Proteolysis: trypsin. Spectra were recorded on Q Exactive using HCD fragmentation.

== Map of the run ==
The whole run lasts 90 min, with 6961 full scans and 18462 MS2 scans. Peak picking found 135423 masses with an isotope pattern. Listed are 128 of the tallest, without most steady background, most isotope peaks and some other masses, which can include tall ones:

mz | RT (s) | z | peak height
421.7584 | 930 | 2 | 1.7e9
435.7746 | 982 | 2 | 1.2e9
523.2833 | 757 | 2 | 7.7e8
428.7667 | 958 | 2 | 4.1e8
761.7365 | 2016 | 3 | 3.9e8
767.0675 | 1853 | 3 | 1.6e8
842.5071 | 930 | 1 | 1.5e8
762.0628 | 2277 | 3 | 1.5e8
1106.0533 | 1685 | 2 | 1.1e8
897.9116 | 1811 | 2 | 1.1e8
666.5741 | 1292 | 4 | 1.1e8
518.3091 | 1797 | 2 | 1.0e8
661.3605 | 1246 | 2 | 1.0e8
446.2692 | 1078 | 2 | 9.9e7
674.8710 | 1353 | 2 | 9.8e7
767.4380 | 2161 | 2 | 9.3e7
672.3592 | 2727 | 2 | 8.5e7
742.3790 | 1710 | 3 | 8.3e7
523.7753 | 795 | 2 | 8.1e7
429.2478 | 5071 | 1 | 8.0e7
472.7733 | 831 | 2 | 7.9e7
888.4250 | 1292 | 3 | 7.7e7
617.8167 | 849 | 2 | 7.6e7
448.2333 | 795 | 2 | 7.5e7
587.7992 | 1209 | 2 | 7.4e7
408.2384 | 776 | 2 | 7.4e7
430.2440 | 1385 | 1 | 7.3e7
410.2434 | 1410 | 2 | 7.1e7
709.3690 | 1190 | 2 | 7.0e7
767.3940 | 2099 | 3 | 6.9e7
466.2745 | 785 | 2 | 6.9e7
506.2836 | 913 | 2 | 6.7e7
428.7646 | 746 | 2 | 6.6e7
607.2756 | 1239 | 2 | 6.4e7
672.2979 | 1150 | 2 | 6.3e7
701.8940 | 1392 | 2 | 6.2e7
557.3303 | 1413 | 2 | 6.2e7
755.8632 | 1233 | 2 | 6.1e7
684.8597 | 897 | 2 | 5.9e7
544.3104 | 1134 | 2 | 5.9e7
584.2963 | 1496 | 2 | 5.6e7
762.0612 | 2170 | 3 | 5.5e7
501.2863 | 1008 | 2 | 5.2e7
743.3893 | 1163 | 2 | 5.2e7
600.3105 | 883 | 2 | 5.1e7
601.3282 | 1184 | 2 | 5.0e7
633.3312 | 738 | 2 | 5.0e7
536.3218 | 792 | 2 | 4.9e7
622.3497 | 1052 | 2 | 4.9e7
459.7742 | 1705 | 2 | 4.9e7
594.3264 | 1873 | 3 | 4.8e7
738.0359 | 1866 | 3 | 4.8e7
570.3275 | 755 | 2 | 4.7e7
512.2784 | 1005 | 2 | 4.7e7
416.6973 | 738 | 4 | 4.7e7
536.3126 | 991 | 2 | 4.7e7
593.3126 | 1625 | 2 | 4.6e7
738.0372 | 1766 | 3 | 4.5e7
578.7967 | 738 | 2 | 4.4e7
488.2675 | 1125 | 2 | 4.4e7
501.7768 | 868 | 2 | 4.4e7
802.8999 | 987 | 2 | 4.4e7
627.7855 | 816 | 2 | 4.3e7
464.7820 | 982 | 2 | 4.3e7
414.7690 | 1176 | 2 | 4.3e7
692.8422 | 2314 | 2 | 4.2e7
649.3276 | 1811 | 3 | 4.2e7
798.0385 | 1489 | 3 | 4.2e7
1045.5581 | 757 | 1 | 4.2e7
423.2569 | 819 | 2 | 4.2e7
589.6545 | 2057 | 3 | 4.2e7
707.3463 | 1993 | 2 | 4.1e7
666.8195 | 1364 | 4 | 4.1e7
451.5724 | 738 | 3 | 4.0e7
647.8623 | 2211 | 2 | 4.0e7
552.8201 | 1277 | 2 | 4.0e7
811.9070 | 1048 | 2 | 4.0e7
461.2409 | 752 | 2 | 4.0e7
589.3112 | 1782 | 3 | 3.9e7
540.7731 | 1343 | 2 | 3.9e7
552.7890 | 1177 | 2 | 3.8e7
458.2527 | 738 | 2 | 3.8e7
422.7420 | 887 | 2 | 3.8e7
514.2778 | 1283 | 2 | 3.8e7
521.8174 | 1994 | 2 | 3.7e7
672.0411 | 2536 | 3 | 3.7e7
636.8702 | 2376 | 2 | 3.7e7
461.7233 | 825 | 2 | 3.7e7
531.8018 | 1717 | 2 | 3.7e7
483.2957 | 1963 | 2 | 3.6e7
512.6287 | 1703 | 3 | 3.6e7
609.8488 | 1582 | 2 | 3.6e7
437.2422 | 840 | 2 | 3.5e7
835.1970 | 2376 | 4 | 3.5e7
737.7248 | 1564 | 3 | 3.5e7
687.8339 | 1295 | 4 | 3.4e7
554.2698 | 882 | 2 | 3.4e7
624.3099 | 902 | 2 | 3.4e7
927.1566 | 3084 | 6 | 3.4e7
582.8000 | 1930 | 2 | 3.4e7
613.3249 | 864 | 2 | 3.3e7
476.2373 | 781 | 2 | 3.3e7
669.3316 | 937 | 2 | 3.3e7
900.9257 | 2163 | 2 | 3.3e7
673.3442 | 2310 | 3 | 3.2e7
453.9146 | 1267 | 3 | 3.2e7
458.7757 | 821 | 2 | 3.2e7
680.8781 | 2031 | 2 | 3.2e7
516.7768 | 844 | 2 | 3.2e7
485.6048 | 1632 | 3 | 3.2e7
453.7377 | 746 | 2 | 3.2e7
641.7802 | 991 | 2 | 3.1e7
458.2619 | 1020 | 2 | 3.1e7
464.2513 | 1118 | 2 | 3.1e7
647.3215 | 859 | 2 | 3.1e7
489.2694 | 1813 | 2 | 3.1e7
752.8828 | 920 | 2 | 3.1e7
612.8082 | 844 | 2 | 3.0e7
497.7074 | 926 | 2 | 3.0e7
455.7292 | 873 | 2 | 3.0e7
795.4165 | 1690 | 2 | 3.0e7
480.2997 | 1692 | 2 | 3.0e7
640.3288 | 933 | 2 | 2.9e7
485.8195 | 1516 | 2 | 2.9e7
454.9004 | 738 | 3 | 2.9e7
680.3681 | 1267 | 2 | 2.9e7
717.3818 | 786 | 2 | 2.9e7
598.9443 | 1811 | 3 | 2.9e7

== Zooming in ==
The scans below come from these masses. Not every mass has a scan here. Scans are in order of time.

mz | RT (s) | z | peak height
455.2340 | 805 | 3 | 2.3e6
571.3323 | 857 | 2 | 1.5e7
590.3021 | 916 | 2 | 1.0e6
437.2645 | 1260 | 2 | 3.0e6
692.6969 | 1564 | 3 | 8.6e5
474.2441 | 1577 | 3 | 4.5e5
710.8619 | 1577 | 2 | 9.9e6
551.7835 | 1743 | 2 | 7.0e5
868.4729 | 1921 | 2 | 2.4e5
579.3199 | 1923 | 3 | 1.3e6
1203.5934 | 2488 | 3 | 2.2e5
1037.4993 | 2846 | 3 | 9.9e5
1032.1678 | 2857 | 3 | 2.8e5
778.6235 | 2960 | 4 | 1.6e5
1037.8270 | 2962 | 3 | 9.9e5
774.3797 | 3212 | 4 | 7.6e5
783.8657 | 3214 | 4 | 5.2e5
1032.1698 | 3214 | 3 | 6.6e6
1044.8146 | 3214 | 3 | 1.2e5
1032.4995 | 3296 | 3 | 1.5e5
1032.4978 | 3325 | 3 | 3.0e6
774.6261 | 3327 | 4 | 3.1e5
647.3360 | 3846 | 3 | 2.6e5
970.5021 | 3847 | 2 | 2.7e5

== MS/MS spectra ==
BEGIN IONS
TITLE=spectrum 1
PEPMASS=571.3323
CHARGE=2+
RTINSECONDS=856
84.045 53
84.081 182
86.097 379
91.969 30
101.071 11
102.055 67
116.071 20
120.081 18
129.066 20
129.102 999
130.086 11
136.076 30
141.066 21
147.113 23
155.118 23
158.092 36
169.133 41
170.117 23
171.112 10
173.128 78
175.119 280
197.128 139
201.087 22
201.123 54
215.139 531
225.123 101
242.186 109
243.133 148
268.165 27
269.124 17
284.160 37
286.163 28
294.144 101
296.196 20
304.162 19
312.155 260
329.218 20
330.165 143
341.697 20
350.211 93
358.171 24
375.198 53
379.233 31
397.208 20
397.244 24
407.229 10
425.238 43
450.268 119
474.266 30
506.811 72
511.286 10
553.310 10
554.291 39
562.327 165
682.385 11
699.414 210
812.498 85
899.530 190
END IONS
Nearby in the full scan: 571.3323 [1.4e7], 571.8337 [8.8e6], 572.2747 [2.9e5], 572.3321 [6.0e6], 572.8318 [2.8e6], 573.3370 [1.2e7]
Identified fragments:
175.119  y1 +R
304.162  y2 +E
375.198  y3 +A
474.266  y4 +V
286.163  y5++ +P
699.414  y6 +K
350.211  y6++
812.498  y7 +L
899.530  y8 +S
450.268  y8++
506.811  y9++ +L
243.133  b2 +EL
330.165  b3 +S
158.092  y1-NH3
358.171  y3-NH3
553.310  y5-H2O
554.291  y5-NH3
682.385  y6-NH3
341.697  y6-NH3++
225.123  b2-H2O
312.155  b3-H2O
425.238  b4-H2O
102.055  a1
215.139  a2
562.327  precursor-H2O++
169.133  int(PV-CO)
171.112  int(VA)
173.128  int(LS-CO)
197.128  int(PV)
201.087  int(AE)
201.123  int(LS)
242.186  int(LK)
268.165  int(PVA)
329.218  int(SLK)
397.208  int(PVAE)
84.045  imm E-H2O
84.081  imm K-NH3
86.097  imm L/I
Assignment: ELSLKPVAER [99%]

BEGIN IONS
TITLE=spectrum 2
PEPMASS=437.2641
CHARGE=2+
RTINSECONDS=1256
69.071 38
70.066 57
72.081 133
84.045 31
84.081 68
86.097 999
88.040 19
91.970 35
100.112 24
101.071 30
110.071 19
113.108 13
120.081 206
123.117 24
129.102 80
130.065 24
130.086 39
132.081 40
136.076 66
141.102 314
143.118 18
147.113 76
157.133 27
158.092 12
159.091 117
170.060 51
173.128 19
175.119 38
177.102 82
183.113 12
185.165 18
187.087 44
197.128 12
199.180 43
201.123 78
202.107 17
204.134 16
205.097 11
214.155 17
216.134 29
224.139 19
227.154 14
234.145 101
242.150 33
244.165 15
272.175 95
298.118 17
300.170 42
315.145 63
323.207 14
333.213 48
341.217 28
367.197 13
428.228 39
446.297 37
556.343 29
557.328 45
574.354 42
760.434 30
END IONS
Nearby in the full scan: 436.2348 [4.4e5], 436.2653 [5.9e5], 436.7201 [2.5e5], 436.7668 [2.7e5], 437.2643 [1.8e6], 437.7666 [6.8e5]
Identified fragments:
147.113  y1 +K
234.145  y2 +S
333.213  y3 +V
446.297  y4 +L
574.354  y5 +Q
760.434  y6 +W
300.170  b2 +IW
428.228  b3 +Q
129.102  y1-H2O
130.086  y1-NH3
216.134  y2-H2O
556.343  y5-H2O
557.328  y5-NH3
272.175  a2
214.155  int(QL-CO)
242.150  int(QL)
315.145  int(WQ)
341.217  int(QLV)
72.081  imm V
84.045  imm Q-NH3
84.081  imm K-NH3
86.097  imm L/I
101.071  imm Q
159.091  imm W
Assignment: IWQLVSK [99%]

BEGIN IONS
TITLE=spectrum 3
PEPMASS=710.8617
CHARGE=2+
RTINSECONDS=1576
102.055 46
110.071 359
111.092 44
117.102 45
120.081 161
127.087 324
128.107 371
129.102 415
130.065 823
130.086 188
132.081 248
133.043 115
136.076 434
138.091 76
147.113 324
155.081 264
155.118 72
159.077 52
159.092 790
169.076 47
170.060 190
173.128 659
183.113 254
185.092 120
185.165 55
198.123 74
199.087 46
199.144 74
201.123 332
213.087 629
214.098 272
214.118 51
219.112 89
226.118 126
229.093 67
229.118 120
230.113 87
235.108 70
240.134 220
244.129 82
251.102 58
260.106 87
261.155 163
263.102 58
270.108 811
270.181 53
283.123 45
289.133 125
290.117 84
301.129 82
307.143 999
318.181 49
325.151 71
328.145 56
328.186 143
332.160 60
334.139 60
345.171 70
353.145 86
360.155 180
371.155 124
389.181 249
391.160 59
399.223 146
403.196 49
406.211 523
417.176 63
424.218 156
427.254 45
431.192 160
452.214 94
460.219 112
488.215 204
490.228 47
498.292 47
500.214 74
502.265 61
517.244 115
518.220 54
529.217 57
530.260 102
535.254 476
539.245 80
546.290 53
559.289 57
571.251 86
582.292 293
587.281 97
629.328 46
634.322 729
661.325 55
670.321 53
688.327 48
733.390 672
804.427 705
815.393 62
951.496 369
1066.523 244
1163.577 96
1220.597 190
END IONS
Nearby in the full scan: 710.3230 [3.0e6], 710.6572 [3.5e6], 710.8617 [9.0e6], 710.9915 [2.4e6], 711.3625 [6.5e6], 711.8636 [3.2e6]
Identified fragments:
147.113  y1 +K
307.143  y2 +C[+57.0215]
406.211  y3 +V
535.254  y4 +E
634.322  y5 +V
733.390  y6 +V
804.427  y7 +A
951.496  y8 +F
1066.523  y9 +D
1163.577  y10 +P
582.292  y10++
1220.597  y11 +G
661.325  y12++ +T
201.123  b2 +VT
688.327  b7
129.102  y1-H2O
130.086  y1-NH3
289.133  y2-H2O
290.117  y2-NH3
389.181  y3-NH3
517.244  y4-H2O
183.113  b2-H2O
240.134  b3-H2O
452.214  b5-H2O
670.321  b7-H2O
173.128  a2
127.087  int(GP-CO)
155.081  int(GP)
159.077  int(TG)
185.092  int(PD-CO)
199.144  int(VV)
213.087  int(PD)
219.112  int(FA)
229.118  int(VE)
235.108  int(DF-CO)
260.106  int(VC[+57.0215])
263.102  int(DF)
270.108  int(GPD)
270.181  int(AVV)
318.181  int(FAV)
328.186  int(VVE)
334.139  int(DFA)
360.155  int(PDF)
371.155  int(TGPD)
399.223  int(AVVE)
417.176  int(GPDF)
427.254  int(VVEV)
431.192  int(PDFA)
488.215  int(VEVC[+57.0215])
530.260  int(PDFAV)
629.328  int(PDFAVV)
102.055  imm E
120.081  imm F
133.043  imm C(cam)
Assignment: VTGPDFAVVEVC[+57.0215]K [99%]

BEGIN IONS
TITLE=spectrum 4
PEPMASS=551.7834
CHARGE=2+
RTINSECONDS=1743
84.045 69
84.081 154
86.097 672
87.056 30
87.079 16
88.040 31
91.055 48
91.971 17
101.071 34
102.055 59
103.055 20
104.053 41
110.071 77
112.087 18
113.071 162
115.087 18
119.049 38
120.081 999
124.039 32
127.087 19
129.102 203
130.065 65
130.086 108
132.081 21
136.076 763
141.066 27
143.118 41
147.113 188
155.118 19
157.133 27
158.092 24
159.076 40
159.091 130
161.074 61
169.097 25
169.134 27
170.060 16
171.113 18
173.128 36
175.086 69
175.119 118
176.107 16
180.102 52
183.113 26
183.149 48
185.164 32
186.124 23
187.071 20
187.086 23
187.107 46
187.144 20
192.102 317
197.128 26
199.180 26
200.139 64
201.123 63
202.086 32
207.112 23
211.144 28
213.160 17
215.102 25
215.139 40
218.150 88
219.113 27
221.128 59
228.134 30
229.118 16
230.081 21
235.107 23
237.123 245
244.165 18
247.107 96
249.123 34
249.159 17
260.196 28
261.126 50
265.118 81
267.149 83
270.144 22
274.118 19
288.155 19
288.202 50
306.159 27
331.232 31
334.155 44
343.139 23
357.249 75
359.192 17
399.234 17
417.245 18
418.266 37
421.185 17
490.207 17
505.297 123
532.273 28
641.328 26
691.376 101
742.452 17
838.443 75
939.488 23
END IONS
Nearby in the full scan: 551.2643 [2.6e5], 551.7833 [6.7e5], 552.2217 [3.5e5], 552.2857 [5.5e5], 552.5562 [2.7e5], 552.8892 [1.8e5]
Identified fragments:
147.113  y1 +K
218.150  y2 +A
331.232  y3 +I
418.266  y4 +S
505.297  y5 +S
691.376  y6 +W
838.443  y7 +F
939.488  y8 +T
265.118  b2 +YT
129.102  y1-H2O
130.086  y1-NH3
200.139  y2-H2O
201.123  y2-NH3
247.107  b2-H2O
237.123  a2
221.128  int(TF-CO)
249.123  int(TF)
270.144  int(SSI-H2O)
274.118  int(WS)
288.155  int(SSI)
306.159  int(FW-CO)
334.155  int(FW)
359.192  int(SSIA)
421.185  int(FWS)
84.081  imm K-NH3
86.097  imm L/I
120.081  imm F
136.076  imm Y
159.091  imm W
Assignment: YTFWSSIAK [99%]

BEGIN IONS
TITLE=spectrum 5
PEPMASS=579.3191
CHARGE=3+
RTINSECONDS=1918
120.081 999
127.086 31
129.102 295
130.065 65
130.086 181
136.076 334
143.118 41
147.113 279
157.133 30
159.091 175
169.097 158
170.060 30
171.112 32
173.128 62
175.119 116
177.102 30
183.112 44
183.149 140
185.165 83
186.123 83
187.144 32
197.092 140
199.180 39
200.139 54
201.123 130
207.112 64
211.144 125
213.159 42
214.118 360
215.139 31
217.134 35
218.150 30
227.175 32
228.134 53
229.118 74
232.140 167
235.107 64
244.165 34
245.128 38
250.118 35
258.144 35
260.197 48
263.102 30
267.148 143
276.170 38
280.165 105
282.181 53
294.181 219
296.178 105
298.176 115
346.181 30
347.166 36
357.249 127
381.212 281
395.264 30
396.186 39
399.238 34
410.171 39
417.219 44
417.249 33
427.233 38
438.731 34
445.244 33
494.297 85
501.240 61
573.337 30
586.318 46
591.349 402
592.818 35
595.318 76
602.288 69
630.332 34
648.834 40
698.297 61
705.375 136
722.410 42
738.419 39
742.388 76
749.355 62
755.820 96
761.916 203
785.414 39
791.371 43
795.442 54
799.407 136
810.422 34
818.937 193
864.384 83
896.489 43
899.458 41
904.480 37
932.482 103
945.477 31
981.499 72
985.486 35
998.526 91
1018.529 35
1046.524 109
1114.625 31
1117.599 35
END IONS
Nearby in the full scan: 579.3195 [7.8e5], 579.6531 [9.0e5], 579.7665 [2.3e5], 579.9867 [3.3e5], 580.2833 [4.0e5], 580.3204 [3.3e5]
Identified fragments:
147.113  y1 +K
294.181  y2 +F
381.212  y3 +S
494.297  y4 +L
591.349  y5 +P
296.178  y5++
738.419  y6 +F
795.442  y7 +G
896.489  y8 +T
648.834  y11++ +RDE
705.375  y12++ +I
761.916  y13++ +I
818.937  y14++ +N
214.118  b2 +VN
998.526  b9
129.102  y1-H2O
130.086  y1-NH3
276.170  y2-H2O
573.337  y5-H2O
810.422  y14-NH3++
197.092  b2-NH3
981.499  b9-NH3
186.123  a2
173.128  int(LS-CO)
183.112  int(LS-H2O)
183.149  int(PL-CO)
199.180  int(II-CO)
200.139  int(NI-CO)
201.123  int(LS)
207.112  int(SF-CO)
211.144  int(PL)
217.134  int(FP-CO)
227.175  int(II)
228.134  int(NI)
235.107  int(SF)
245.128  int(FP)
280.165  int(PLS-H2O)
298.176  int(PLS)
445.244  int(FPLS)
120.081  imm F
Assignment: VNIIRDETGFPLSFK [99%]

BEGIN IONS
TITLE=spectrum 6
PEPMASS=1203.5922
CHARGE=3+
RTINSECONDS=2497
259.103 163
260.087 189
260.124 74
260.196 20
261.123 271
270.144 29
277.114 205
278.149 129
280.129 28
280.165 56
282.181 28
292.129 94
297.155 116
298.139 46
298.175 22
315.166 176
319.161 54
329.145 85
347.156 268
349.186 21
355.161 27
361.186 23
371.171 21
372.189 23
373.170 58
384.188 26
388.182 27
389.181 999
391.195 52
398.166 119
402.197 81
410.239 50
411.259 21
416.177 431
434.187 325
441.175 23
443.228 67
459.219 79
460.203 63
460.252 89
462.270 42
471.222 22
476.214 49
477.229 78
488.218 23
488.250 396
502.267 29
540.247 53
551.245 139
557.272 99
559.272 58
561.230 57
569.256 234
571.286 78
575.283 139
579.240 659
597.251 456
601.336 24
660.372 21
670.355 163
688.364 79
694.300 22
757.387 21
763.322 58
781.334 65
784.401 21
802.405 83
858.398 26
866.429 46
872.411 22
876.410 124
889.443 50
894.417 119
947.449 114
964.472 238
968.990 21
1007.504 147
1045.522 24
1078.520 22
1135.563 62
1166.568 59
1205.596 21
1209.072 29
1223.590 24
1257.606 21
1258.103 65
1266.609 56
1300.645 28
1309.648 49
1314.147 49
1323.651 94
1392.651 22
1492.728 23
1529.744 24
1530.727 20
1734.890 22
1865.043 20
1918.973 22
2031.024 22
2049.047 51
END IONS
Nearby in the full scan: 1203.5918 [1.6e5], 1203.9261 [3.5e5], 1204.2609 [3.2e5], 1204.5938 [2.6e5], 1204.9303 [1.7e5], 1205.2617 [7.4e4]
Identified fragments: no ion series assigned
Assignment: unknown

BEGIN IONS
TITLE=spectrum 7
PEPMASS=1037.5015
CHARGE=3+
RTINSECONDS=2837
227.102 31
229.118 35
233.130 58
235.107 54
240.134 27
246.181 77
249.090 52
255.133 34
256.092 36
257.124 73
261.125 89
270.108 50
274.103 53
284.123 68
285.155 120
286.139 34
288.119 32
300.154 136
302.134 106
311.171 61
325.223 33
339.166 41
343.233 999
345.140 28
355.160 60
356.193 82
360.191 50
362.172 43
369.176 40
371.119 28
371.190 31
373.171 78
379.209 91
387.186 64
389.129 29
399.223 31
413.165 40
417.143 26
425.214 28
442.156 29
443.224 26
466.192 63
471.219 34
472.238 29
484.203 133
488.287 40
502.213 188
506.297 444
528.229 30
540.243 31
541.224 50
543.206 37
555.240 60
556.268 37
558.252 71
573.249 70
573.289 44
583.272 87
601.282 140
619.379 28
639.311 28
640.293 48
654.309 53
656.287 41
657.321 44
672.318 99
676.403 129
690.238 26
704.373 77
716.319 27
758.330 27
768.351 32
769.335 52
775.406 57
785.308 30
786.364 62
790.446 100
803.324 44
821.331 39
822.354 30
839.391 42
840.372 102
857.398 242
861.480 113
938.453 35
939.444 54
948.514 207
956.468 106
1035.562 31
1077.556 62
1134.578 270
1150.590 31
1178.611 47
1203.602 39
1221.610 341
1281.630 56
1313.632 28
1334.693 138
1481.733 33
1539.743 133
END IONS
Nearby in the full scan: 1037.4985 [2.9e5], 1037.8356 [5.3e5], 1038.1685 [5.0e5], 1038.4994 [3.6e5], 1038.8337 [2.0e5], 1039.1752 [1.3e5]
Identified fragments:
246.181  y2 +VK
343.233  y3 +P
506.297  y4 +Y
619.379  y5 +L
676.403  y6 +G
790.446  y7 +N
861.480  y8 +A
948.514  y9 +S
1077.556  y10 +E
1134.578  y11 +G
1221.610  y12 +S
1334.693  y13 +L
1481.733  y14 +M[+15.9949]
300.154  b3 +AEV
387.186  b4 +S
502.213  b5 +D
601.282  b6 +V
672.318  b7 +A
786.364  b8 +N
857.398  b9 +A
956.468  b10 +V
325.223  y3-H2O
488.287  y4-H2O
1203.602  y12-H2O
369.176  b4-H2O
484.203  b5-H2O
583.272  b6-H2O
654.309  b7-H2O
768.351  b8-H2O
769.335  b8-NH3
839.391  b9-H2O
840.372  b9-NH3
938.453  b10-H2O
939.444  b10-NH3
573.289  a6
229.118  int(EV)
233.130  int(M[+15.9949]L-CO)
249.090  int(TM[+15.9949])
256.092  int(DGT-H2O)
257.124  int(ANA)
261.125  int(M[+15.9949]L)
270.108  int(TDA-H2O)
274.103  int(DGT)
284.123  int(VSD-H2O)
285.155  int(VAN)
286.139  int(DVA)
288.119  int(TDA)
302.134  int(VSD)
345.140  int(GTDA)
356.193  int(VANA)
360.191  int(YPV)
362.172  int(TM[+15.9949]L)
373.171  int(SDVA)
389.129  int(DGTD)
399.223  int(AVLD)
Assignment: AEVSDVANAVLDGTDATM[+15.9949]LSGESANGLYPVK [99%]

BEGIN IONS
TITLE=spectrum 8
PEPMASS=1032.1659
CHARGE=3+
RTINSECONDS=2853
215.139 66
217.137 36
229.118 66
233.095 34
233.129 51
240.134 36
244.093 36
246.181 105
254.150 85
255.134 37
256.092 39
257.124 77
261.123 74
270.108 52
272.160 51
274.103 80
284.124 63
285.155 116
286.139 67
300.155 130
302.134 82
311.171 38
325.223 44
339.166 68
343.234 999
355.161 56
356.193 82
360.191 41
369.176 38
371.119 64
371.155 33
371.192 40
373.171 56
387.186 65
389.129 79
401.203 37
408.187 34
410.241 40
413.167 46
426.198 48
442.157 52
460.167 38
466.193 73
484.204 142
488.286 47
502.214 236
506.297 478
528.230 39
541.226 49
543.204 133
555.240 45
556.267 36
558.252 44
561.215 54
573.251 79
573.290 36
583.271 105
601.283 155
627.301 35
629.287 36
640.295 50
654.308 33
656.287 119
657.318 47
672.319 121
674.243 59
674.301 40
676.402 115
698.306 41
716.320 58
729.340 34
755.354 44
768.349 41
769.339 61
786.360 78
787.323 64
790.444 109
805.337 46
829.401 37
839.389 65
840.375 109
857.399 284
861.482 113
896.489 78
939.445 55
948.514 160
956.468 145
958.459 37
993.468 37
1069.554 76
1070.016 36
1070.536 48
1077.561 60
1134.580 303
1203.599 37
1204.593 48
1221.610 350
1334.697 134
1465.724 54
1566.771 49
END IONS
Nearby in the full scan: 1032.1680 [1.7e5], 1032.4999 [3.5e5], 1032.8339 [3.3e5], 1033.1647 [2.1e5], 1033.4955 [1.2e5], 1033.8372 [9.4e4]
Relative to scan 7, this peptide measures about 16.01 Da lighter. The peaks in common include scan 7's y6, y7, y8, y9, y10, y11, y12 and y13. Shifted by that mass: scan 7's y14 to 1465.724.
Identified fragments:
246.181  y2 +VK
343.234  y3 +P
506.297  y4 +Y
676.402  y6 +GL
790.444  y7 +N
861.482  y8 +A
948.514  y9 +S
1077.561  y10 +E
1134.580  y11 +G
1221.610  y12 +S
1334.697  y13 +L
1465.724  y14 +M
1566.771  y15 +T
1070.016  y21++
300.155  b3 +AEV
387.186  b4 +S
502.214  b5 +D
601.283  b6 +V
672.319  b7 +A
786.360  b8 +N
857.399  b9 +A
956.468  b10 +V
1069.554  b11 +L
325.223  y3-H2O
488.286  y4-H2O
1203.599  y12-H2O
1204.593  y12-NH3
369.176  b4-H2O
484.204  b5-H2O
583.271  b6-H2O
654.308  b7-H2O
768.349  b8-H2O
769.339  b8-NH3
839.389  b9-H2O
840.375  b9-NH3
939.445  b10-NH3
272.160  a3
573.290  a6
829.401  a9
229.118  int(EV)
233.095  int(TM)
233.129  int(YP-CO)
256.092  int(DGT-H2O)
257.124  int(ANA)
261.123  int(YP)
274.103  int(DGT)
284.124  int(VSD-H2O)
285.155  int(VAN)
286.139  int(DVA)
302.134  int(VSD)
356.193  int(VANA)
360.191  int(YPV)
373.171  int(SDVA)
389.129  int(DGTD)
401.203  int(VSDV)
Assignment: AEVSDVANAVLDGTDATMLSGESANGLYPVK [99%]

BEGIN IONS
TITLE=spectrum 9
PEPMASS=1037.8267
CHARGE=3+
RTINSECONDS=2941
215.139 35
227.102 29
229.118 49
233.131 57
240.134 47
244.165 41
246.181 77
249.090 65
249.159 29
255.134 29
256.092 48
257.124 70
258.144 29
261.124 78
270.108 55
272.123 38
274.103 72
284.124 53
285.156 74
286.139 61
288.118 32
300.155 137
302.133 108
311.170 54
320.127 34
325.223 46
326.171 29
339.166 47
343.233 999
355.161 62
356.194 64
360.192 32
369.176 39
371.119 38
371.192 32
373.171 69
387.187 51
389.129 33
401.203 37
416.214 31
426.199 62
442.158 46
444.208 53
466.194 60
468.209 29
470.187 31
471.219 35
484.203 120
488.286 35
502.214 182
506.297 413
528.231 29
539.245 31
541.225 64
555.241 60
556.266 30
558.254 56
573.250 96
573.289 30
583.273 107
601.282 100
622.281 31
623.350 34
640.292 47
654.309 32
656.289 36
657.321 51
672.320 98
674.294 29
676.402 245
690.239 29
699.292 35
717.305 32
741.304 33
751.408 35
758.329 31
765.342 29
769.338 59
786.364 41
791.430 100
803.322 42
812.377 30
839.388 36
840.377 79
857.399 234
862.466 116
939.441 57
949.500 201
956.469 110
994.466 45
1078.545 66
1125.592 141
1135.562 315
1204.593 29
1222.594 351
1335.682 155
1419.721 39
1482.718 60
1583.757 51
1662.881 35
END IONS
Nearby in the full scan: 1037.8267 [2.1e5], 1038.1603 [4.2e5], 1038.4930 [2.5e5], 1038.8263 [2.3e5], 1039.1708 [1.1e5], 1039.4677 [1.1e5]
Relative to scan 7, this peptide measures about 0.98 Da heavier. Recurring here: that scan's b7, b8, b9, b10, y2, y3, y4 and y6. Moved by the same mass: that scan's y7 to 791.430, y8 to 862.466, y9 to 949.500, y10 to 1078.545, y11 to 1135.562.
Identified fragments:
246.181  y2 +VK
343.233  y3 +P
506.297  y4 +Y
676.402  y6 +GL
791.430  y7 +N[+0.9840]
862.466  y8 +A
949.500  y9 +S
1078.545  y10 +E
1135.562  y11 +G
1222.594  y12 +S
1335.682  y13 +L
1482.718  y14 +M[+15.9949]
1583.757  y15 +T
300.155  b3 +AEV
387.187  b4 +S
502.214  b5 +D
601.282  b6 +V
672.320  b7 +A
786.364  b8 +N
857.399  b9 +A
956.469  b10 +V
325.223  y3-H2O
488.286  y4-H2O
1204.593  y12-H2O
369.176  b4-H2O
484.203  b5-H2O
583.273  b6-H2O
654.309  b7-H2O
769.338  b8-NH3
839.388  b9-H2O
840.377  b9-NH3
939.441  b10-NH3
573.289  a6
229.118  int(EV)
240.134  int(LSG-H2O)
249.090  int(TM[+15.9949])
256.092  int(DGT-H2O)
257.124  int(ANA)
258.144  int(LSG)
261.124  int(YP)
270.108  int(TDA-H2O)
274.103  int(DGT)
284.124  int(VSD-H2O)
285.156  int(VAN)
286.139  int(DVA)
288.118  int(TDA)
302.133  int(VSD)
320.127  int(ATM[+15.9949])
356.194  int(VANA)
360.192  int(YPV)
373.171  int(SDVA)
389.129  int(DGTD)
401.203  int(VSDV)
Assignment: AEVSDVANAVLDGTDATM[+15.9949]LSGESAN[+0.9840]GLYPVK [99%]

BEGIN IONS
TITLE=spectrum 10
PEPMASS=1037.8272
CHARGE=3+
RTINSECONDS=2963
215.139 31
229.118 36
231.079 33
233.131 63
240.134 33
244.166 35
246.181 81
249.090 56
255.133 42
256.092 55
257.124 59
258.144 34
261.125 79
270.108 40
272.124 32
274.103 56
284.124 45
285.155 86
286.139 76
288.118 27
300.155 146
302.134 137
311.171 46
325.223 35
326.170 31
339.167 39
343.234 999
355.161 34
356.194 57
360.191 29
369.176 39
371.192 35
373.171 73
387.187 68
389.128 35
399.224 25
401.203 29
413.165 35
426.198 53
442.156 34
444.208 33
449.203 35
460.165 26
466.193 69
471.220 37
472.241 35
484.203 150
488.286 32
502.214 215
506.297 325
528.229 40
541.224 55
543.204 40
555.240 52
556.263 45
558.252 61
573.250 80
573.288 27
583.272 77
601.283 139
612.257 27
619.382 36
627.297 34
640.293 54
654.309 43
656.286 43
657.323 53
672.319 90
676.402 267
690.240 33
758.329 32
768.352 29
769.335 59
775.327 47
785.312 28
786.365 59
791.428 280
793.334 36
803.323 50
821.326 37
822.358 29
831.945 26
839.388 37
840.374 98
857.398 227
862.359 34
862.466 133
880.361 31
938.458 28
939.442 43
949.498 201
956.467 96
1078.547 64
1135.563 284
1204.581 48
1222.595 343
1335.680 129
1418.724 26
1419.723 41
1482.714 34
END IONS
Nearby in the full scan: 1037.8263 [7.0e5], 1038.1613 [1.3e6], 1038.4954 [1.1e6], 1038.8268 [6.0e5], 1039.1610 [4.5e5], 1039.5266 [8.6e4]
The same precursor as scan 9 and at about the same time. The peaks in common include scan 9's y7, y8, y9, y10, y11, y12, y13 and y14.
Identified fragments:
246.181  y2 +VK
343.234  y3 +P
506.297  y4 +Y
619.382  y5 +L
676.402  y6 +G
791.428  y7 +N[+0.9840]
862.466  y8 +A
949.498  y9 +S
1078.547  y10 +E
1135.563  y11 +G
1222.595  y12 +S
1335.680  y13 +L
1482.714  y14 +M[+15.9949]
300.155  b3 +AEV
387.187  b4 +S
502.214  b5 +D
601.283  b6 +V
672.319  b7 +A
786.365  b8 +N
857.398  b9 +A
956.467  b10 +V
325.223  y3-H2O
488.286  y4-H2O
1204.581  y12-H2O
1418.724  y14-CH4SO
369.176  b4-H2O
484.203  b5-H2O
583.272  b6-H2O
654.309  b7-H2O
768.352  b8-H2O
769.335  b8-NH3
839.388  b9-H2O
840.374  b9-NH3
938.458  b10-H2O
939.442  b10-NH3
573.288  a6
229.118  int(EV)
231.079  int(TM[+15.9949]-H2O)
233.131  int(M[+15.9949]L-CO)
240.134  int(LSG-H2O)
249.090  int(TM[+15.9949])
256.092  int(DGT-H2O)
257.124  int(ANA)
258.144  int(LSG)
261.125  int(M[+15.9949]L)
270.108  int(TDA-H2O)
274.103  int(DGT)
284.124  int(VSD-H2O)
285.155  int(VAN)
286.139  int(DVA)
288.118  int(TDA)
302.134  int(VSD)
356.194  int(VANA)
360.191  int(YPV)
373.171  int(SDVA)
389.128  int(DGTD)
399.224  int(AVLD)
401.203  int(VSDV)
449.203  int(TM[+15.9949]LS)
1419.723  y14-CH4SO isotope
Assignment: AEVSDVANAVLDGTDATM[+15.9949]LSGESAN[+0.9840]GLYPVK [99%]

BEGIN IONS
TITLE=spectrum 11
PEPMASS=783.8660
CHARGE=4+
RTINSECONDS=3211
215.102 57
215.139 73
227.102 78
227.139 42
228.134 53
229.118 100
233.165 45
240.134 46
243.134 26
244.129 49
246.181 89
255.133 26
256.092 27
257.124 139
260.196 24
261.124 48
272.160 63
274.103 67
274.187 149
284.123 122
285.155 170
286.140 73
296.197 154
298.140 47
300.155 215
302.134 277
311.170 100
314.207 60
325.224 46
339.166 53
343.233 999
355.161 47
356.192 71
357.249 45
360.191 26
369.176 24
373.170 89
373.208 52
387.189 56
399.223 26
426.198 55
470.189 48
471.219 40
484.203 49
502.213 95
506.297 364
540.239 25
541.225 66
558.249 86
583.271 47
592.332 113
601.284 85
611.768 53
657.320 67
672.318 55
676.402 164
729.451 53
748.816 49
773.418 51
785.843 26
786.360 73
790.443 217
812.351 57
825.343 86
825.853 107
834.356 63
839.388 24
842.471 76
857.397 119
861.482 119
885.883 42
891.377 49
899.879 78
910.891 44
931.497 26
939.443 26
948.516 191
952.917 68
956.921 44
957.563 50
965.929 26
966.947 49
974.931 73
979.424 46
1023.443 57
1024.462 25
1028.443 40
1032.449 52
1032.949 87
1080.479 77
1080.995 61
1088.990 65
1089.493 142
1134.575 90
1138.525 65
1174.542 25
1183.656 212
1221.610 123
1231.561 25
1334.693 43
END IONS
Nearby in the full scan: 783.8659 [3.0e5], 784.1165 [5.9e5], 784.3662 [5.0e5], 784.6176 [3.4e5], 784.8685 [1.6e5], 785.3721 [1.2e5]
Relative to scan 8, the neutral mass is about 37.96 Da heavier. Recurring here: scan 8's y4, y6, y7, y8, y9, y11, y12 and y13. Shifted by that mass, divided by the ion's charge: scan 8's y21++ to 1088.990.
Identified fragments:
246.181  y2 +VK
343.233  y3 +P
506.297  y4 +Y
676.402  y6 +GL
790.443  y7 +N
861.482  y8 +A
948.516  y9 +S
1134.575  y11 +GE
1221.610  y12 +S
1334.693  y13 +L
974.931  y19++
1032.449  y20++ +D
1088.990  y21++ +L
1138.525  y22++ +V
300.155  b3 +AEV
387.189  b4 +S
502.213  b5 +D
601.284  b6 +V
672.318  b7 +A
786.360  b8 +N
857.397  b9 +A
325.224  y3-H2O
773.418  y7-NH3
965.929  y19-H2O++
1023.443  y20-H2O++
1080.479  y21-NH3++
369.176  b4-H2O
484.203  b5-H2O
583.271  b6-H2O
839.388  b9-H2O
939.443  b10-NH3
272.160  a3
215.102  int(DV)
229.118  int(EV)
256.092  int(DGT-H2O)
257.124  int(ANA)
261.124  int(YP)
274.103  int(DGT)
284.123  int(VSD-H2O)
285.155  int(VAN)
286.140  int(DVA)
302.134  int(VSD)
356.192  int(VANA)
360.191  int(YPV)
373.170  int(SDVA)
399.223  int(AVLD)
1032.949  y20++ isotope
1089.493  y21++ isotope
Assignment: AEVSDVANAVLDGTDATMLSGESANGLYPVK with a calcium ion in place of two protons (+37.947 Da) (unlocalised) [90%]

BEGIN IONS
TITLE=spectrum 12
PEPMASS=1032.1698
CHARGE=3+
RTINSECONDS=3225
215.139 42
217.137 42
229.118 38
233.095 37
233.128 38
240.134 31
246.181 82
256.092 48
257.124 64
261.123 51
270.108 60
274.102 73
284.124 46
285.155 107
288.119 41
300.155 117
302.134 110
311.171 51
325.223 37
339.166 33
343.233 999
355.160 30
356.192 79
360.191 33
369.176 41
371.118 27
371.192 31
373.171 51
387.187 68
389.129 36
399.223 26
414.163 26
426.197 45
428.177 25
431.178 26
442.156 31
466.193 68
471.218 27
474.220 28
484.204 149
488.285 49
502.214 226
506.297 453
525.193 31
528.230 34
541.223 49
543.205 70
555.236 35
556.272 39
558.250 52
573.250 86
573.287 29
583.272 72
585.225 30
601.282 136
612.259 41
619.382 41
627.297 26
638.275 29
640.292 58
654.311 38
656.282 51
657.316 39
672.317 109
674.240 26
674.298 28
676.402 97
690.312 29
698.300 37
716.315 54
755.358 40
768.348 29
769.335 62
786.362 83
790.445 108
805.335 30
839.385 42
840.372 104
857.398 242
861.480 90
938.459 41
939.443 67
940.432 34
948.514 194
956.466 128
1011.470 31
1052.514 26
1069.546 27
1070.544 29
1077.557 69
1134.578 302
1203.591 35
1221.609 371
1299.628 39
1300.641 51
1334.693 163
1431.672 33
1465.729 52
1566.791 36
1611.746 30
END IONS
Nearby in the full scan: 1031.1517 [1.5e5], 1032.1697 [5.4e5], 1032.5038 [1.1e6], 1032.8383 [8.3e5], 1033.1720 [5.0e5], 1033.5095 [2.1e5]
Same precursor as scan 8, but 6 min later. Shared peaks include that scan's y8, y9, y10, y11, y12, y13, y14 and y15.
Identified fragments:
246.181  y2 +VK
343.233  y3 +P
506.297  y4 +Y
619.382  y5 +L
676.402  y6 +G
790.445  y7 +N
861.480  y8 +A
948.514  y9 +S
1077.557  y10 +E
1134.578  y11 +G
1221.609  y12 +S
1334.693  y13 +L
1465.729  y14 +M
1566.791  y15 +T
300.155  b3 +AEV
387.187  b4 +S
502.214  b5 +D
601.282  b6 +V
672.317  b7 +A
786.362  b8 +N
857.398  b9 +A
956.466  b10 +V
1069.546  b11 +L
325.223  y3-H2O
488.285  y4-H2O
1203.591  y12-H2O
369.176  b4-H2O
484.204  b5-H2O
583.272  b6-H2O
654.311  b7-H2O
768.348  b8-H2O
769.335  b8-NH3
839.385  b9-H2O
840.372  b9-NH3
938.459  b10-H2O
939.443  b10-NH3
1611.746  b17-H2O
474.220  a5
573.287  a6
229.118  int(EV)
233.095  int(TM)
233.128  int(YP-CO)
256.092  int(DGT-H2O)
257.124  int(ANA)
261.123  int(YP)
270.108  int(TDA-H2O)
274.102  int(DGT)
284.124  int(VSD-H2O)
285.155  int(VAN)
288.119  int(TDA)
302.134  int(VSD)
356.192  int(VANA)
360.191  int(YPV)
373.171  int(SDVA)
389.129  int(DGTD)
399.223  int(AVLD)
431.178  int(EVSD)
1070.544  b11 isotope
Assignment: AEVSDVANAVLDGTDATMLSGESANGLYPVK [99%]

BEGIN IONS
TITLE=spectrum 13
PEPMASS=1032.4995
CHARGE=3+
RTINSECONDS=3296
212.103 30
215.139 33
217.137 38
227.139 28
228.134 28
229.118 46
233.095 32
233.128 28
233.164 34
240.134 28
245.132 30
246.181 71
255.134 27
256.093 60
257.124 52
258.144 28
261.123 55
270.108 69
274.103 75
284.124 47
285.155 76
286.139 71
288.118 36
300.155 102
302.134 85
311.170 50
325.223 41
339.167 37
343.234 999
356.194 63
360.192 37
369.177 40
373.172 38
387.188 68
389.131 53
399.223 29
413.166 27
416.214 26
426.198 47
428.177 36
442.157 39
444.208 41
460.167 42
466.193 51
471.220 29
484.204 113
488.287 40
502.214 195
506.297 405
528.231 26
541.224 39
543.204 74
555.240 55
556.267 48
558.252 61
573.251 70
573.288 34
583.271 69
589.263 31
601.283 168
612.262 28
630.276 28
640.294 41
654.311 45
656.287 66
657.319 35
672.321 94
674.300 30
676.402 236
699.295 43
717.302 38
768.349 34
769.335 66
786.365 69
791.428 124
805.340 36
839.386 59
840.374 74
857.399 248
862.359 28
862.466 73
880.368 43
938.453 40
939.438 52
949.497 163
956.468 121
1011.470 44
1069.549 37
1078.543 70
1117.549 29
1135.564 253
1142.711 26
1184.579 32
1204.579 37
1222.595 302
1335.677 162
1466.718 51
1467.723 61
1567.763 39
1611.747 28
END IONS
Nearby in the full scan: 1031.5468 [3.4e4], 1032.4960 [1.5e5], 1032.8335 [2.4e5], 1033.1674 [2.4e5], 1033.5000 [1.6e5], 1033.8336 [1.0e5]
Compared with scan 12, the neutral mass is about 0.99 Da heavier. Recurring here: that scan's b8, b9, b10, b11, y2, y3, y4 and y6. Shifted by that mass: that scan's y7 to 791.428, y8 to 862.466, y9 to 949.497, y10 to 1078.543, y11 to 1135.564.
Identified fragments:
246.181  y2 +VK
343.234  y3 +P
506.297  y4 +Y
676.402  y6 +GL
791.428  y7 +N[+0.9840]
862.466  y8 +A
949.497  y9 +S
1078.543  y10 +E
1135.564  y11 +G
1222.595  y12 +S
1335.677  y13 +L
1466.718  y14 +M
1567.763  y15 +T
300.155  b3 +AEV
387.188  b4 +S
502.214  b5 +D
601.283  b6 +V
672.321  b7 +A
786.365  b8 +N
857.399  b9 +A
956.468  b10 +V
1069.549  b11 +L
1184.579  b12 +D
325.223  y3-H2O
488.287  y4-H2O
1117.549  y11-H2O
1204.579  y12-H2O
369.177  b4-H2O
484.204  b5-H2O
583.271  b6-H2O
654.311  b7-H2O
768.349  b8-H2O
769.335  b8-NH3
839.386  b9-H2O
840.374  b9-NH3
938.453  b10-H2O
939.438  b10-NH3
1611.747  b17-H2O
573.288  a6
217.137  int(ML-CO)
229.118  int(EV)
233.095  int(TM)
233.128  int(YP-CO)
240.134  int(LSG-H2O)
245.132  int(ML)
256.093  int(DGT-H2O)
257.124  int(ANA)
258.144  int(LSG)
261.123  int(YP)
270.108  int(TDA-H2O)
274.103  int(DGT)
284.124  int(VSD-H2O)
285.155  int(VAN)
286.139  int(DVA)
288.118  int(TDA)
302.134  int(VSD)
356.194  int(VANA)
360.192  int(YPV)
373.172  int(SDVA)
389.131  int(DGTD)
399.223  int(AVLD)
1467.723  y14 isotope
Assignment: AEVSDVANAVLDGTDATMLSGESAN[+0.9840]GLYPVK [99%]

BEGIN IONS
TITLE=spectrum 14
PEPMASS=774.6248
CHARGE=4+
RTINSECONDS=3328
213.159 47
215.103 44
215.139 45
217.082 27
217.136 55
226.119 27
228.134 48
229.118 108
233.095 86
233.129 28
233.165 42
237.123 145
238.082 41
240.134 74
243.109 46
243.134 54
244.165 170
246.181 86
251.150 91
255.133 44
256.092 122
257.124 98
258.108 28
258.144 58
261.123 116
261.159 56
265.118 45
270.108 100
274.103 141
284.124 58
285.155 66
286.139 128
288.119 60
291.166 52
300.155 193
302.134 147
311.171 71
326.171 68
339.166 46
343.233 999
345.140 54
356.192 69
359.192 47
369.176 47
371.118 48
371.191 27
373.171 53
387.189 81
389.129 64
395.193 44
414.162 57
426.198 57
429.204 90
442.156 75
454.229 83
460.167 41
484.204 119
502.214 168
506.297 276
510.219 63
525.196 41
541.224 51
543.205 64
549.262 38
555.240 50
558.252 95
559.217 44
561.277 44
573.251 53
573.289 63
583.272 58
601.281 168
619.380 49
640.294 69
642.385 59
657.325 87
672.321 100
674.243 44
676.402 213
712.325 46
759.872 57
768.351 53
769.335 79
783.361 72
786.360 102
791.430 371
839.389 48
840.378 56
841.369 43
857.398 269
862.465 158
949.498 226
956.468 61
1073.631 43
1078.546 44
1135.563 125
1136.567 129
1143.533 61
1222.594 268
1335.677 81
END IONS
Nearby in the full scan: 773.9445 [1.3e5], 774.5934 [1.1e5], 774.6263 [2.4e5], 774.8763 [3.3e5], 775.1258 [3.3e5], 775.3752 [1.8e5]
The same neutral mass as scan 13, at another charge. Shared peaks include scan 13's y6, y7, y8, y9, y10, y11, y12 and y13.
Identified fragments:
246.181  y2 +VK
343.233  y3 +P
506.297  y4 +Y
619.380  y5 +L
676.402  y6 +G
791.430  y7 +N[+0.9840]
862.465  y8 +A
949.498  y9 +S
1078.546  y10 +E
1135.563  y11 +G
1222.594  y12 +S
1335.677  y13 +L
300.155  b3 +AEV
387.189  b4 +S
502.214  b5 +D
601.281  b6 +V
672.321  b7 +A
786.360  b8 +N
857.398  b9 +A
956.468  b10 +V
369.176  b4-H2O
484.204  b5-H2O
583.272  b6-H2O
768.351  b8-H2O
769.335  b8-NH3
839.389  b9-H2O
840.378  b9-NH3
359.192  a4
573.289  a6
213.159  int(VL)
215.103  int(DV)
217.082  int(TD)
229.118  int(EV)
233.095  int(TM)
233.129  int(YP-CO)
240.134  int(LSG-H2O)
256.092  int(DGT-H2O)
257.124  int(ANA)
258.144  int(LSG)
261.123  int(YP)
270.108  int(TDA-H2O)
274.103  int(DGT)
284.124  int(VSD-H2O)
285.155  int(VAN)
286.139  int(DVA)
288.119  int(TDA)
302.134  int(VSD)
345.140  int(GTDA)
356.192  int(VANA)
373.171  int(SDVA)
389.129  int(DGTD)
1136.567  y11 isotope
Assignment: AEVSDVANAVLDGTDATMLSGESAN[+0.9840]GLYPVK [99%]

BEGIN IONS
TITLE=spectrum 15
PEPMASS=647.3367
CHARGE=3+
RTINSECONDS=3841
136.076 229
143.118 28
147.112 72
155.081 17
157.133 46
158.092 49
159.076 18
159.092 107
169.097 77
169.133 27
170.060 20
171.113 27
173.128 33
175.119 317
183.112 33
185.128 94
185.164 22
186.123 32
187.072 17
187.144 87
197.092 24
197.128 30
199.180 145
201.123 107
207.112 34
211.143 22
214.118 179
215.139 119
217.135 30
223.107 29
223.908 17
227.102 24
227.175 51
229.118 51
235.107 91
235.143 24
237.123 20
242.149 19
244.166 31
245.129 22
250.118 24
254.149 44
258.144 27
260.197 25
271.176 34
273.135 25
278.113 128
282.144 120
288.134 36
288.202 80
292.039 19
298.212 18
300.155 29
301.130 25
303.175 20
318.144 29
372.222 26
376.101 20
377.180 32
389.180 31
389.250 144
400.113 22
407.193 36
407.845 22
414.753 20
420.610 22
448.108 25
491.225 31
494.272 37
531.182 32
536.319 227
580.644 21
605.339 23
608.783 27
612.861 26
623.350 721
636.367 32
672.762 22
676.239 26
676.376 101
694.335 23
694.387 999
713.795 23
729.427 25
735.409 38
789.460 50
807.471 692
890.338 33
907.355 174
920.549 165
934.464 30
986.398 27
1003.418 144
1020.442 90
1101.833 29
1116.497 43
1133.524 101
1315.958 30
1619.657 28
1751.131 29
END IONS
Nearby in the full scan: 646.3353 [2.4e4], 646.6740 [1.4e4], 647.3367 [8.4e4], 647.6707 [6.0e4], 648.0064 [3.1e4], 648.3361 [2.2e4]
Identified fragments:
175.119  y1 +R
288.202  y2 +I
389.250  y3 +T
536.319  y4 +F
623.350  y5 +S
694.387  y6 +A
807.471  y7 +L
920.549  y8 +L
214.118  b2 +VN
377.180  b3 +Y
491.225  b4 +N
907.355  b7 +WDD
1020.442  b8 +L
1133.524  b9 +L
158.092  y1-NH3
271.176  y2-NH3
372.222  y3-NH3
605.339  y5-H2O
303.175  y5-H2O++
676.376  y6-H2O
789.460  y7-H2O
197.092  b2-NH3
890.338  b7-NH3
1003.418  b8-NH3
1116.497  b9-NH3
186.123  a2
157.133  int(LA-CO)
159.076  int(AS)
185.128  int(LA)
187.144  int(TI-CO)
197.128  int(TI-H2O)
199.180  int(LL-CO)
201.123  int(DL-CO)
207.112  int(SF-CO)
215.139  int(TI)
227.175  int(LL)
229.118  int(DL)
235.107  int(SF)
250.118  int(NY-CO)
273.135  int(NW-CO)
278.113  int(NY)
298.212  int(LLA)
301.130  int(NW)
407.193  int(ASFT)
531.182  int(NWDD)
136.076  imm Y
159.092  imm W
Assignment: VNYNWDDLLLASFTIR [99%]

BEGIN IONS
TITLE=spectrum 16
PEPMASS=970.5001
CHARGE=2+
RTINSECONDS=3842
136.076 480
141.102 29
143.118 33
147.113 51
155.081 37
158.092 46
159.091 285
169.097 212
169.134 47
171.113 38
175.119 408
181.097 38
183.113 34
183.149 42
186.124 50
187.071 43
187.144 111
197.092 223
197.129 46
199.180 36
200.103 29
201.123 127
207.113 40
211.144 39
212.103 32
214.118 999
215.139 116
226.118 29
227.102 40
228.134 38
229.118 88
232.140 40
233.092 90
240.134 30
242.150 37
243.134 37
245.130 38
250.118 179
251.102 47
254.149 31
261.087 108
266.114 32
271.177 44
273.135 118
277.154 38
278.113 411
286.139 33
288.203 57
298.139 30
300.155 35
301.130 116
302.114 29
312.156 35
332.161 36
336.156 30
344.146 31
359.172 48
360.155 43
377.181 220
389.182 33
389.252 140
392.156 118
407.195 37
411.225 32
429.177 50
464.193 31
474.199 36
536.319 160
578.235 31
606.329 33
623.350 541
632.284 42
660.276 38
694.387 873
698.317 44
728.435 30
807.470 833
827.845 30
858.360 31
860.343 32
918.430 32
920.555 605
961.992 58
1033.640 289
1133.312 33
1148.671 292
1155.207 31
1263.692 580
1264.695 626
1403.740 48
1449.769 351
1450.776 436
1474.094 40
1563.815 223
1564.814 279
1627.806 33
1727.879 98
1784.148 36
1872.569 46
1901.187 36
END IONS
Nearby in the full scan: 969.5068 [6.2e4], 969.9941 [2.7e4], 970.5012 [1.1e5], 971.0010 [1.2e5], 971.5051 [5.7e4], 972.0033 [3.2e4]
Same neutral mass as scan 15, at another charge and at about the same time. Recurring here: scan 15's y1, y2, y3, y4, y5, y6, y7 and y8.
Identified fragments:
175.119  y1 +R
288.203  y2 +I
389.252  y3 +T
536.319  y4 +F
623.350  y5 +S
694.387  y6 +A
807.470  y7 +L
920.555  y8 +L
1033.640  y9 +L
1148.671  y10 +D
1263.692  y11 +D
1449.769  y12 +W
1563.815  y13 +N
214.118  b2 +VN
377.181  b3 +Y
158.092  y1-NH3
271.177  y2-NH3
606.329  y5-NH3
197.092  b2-NH3
359.172  b3-H2O
360.155  b3-NH3
474.199  b4-NH3
660.276  b5-NH3
186.124  a2
961.992  precursor-NH3++
187.144  int(TI-CO)
197.129  int(TI-H2O)
201.123  int(DL-CO)
215.139  int(TI)
229.118  int(DL)
250.118  int(NY-CO)
273.135  int(NW-CO)
278.113  int(NY)
301.130  int(NW)
302.114  int(WD)
336.156  int(SFT)
344.146  int(DDL)
392.156  int(NYN)
407.195  int(ASFT)
464.193  int(YNW)
578.235  int(NYNW)
136.076  imm Y
159.091  imm W
1264.695  y11 isotope
1450.776  y12 isotope
1564.814  y13 isotope
Assignment: VNYNWDDLLLASFTIR [99%]

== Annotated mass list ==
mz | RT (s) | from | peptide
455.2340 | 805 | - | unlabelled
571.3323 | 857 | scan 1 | ELSLKPVAER
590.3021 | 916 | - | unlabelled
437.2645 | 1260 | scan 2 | IWQLVSK
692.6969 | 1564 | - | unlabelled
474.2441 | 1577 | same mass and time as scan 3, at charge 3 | VTGPDFAVVEVC[+57.0215]K
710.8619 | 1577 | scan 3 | VTGPDFAVVEVC[+57.0215]K
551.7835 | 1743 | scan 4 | YTFWSSIAK
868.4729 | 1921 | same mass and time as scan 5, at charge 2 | VNIIRDETGFPLSFK
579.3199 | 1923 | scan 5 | VNIIRDETGFPLSFK
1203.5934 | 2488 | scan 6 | unlabelled
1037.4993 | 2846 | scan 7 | AEVSDVANAVLDGTDATM[+15.9949]LSGESANGLYPVK
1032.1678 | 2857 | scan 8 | AEVSDVANAVLDGTDATMLSGESANGLYPVK
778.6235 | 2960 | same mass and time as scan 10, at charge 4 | AEVSDVANAVLDGTDATM[+15.9949]LSGESAN[+0.9840]GLYPVK
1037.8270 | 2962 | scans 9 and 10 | AEVSDVANAVLDGTDATM[+15.9949]LSGESAN[+0.9840]GLYPVK
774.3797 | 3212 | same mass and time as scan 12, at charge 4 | AEVSDVANAVLDGTDATMLSGESANGLYPVK
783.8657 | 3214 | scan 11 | AEVSDVANAVLDGTDATMLSGESANGLYPVK with a calcium ion in place of two protons (+37.947 Da); the site is not settled
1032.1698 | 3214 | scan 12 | AEVSDVANAVLDGTDATMLSGESANGLYPVK
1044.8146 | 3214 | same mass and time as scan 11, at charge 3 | AEVSDVANAVLDGTDATMLSGESANGLYPVK with a calcium ion in place of two protons (+37.947 Da) (unlocalised)
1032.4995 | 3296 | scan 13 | AEVSDVANAVLDGTDATMLSGESAN[+0.9840]GLYPVK
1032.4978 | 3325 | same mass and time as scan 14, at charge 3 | AEVSDVANAVLDGTDATMLSGESAN[+0.9840]GLYPVK
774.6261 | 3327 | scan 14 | AEVSDVANAVLDGTDATMLSGESAN[+0.9840]GLYPVK
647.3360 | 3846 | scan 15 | VNYNWDDLLLASFTIR
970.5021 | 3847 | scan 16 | VNYNWDDLLLASFTIR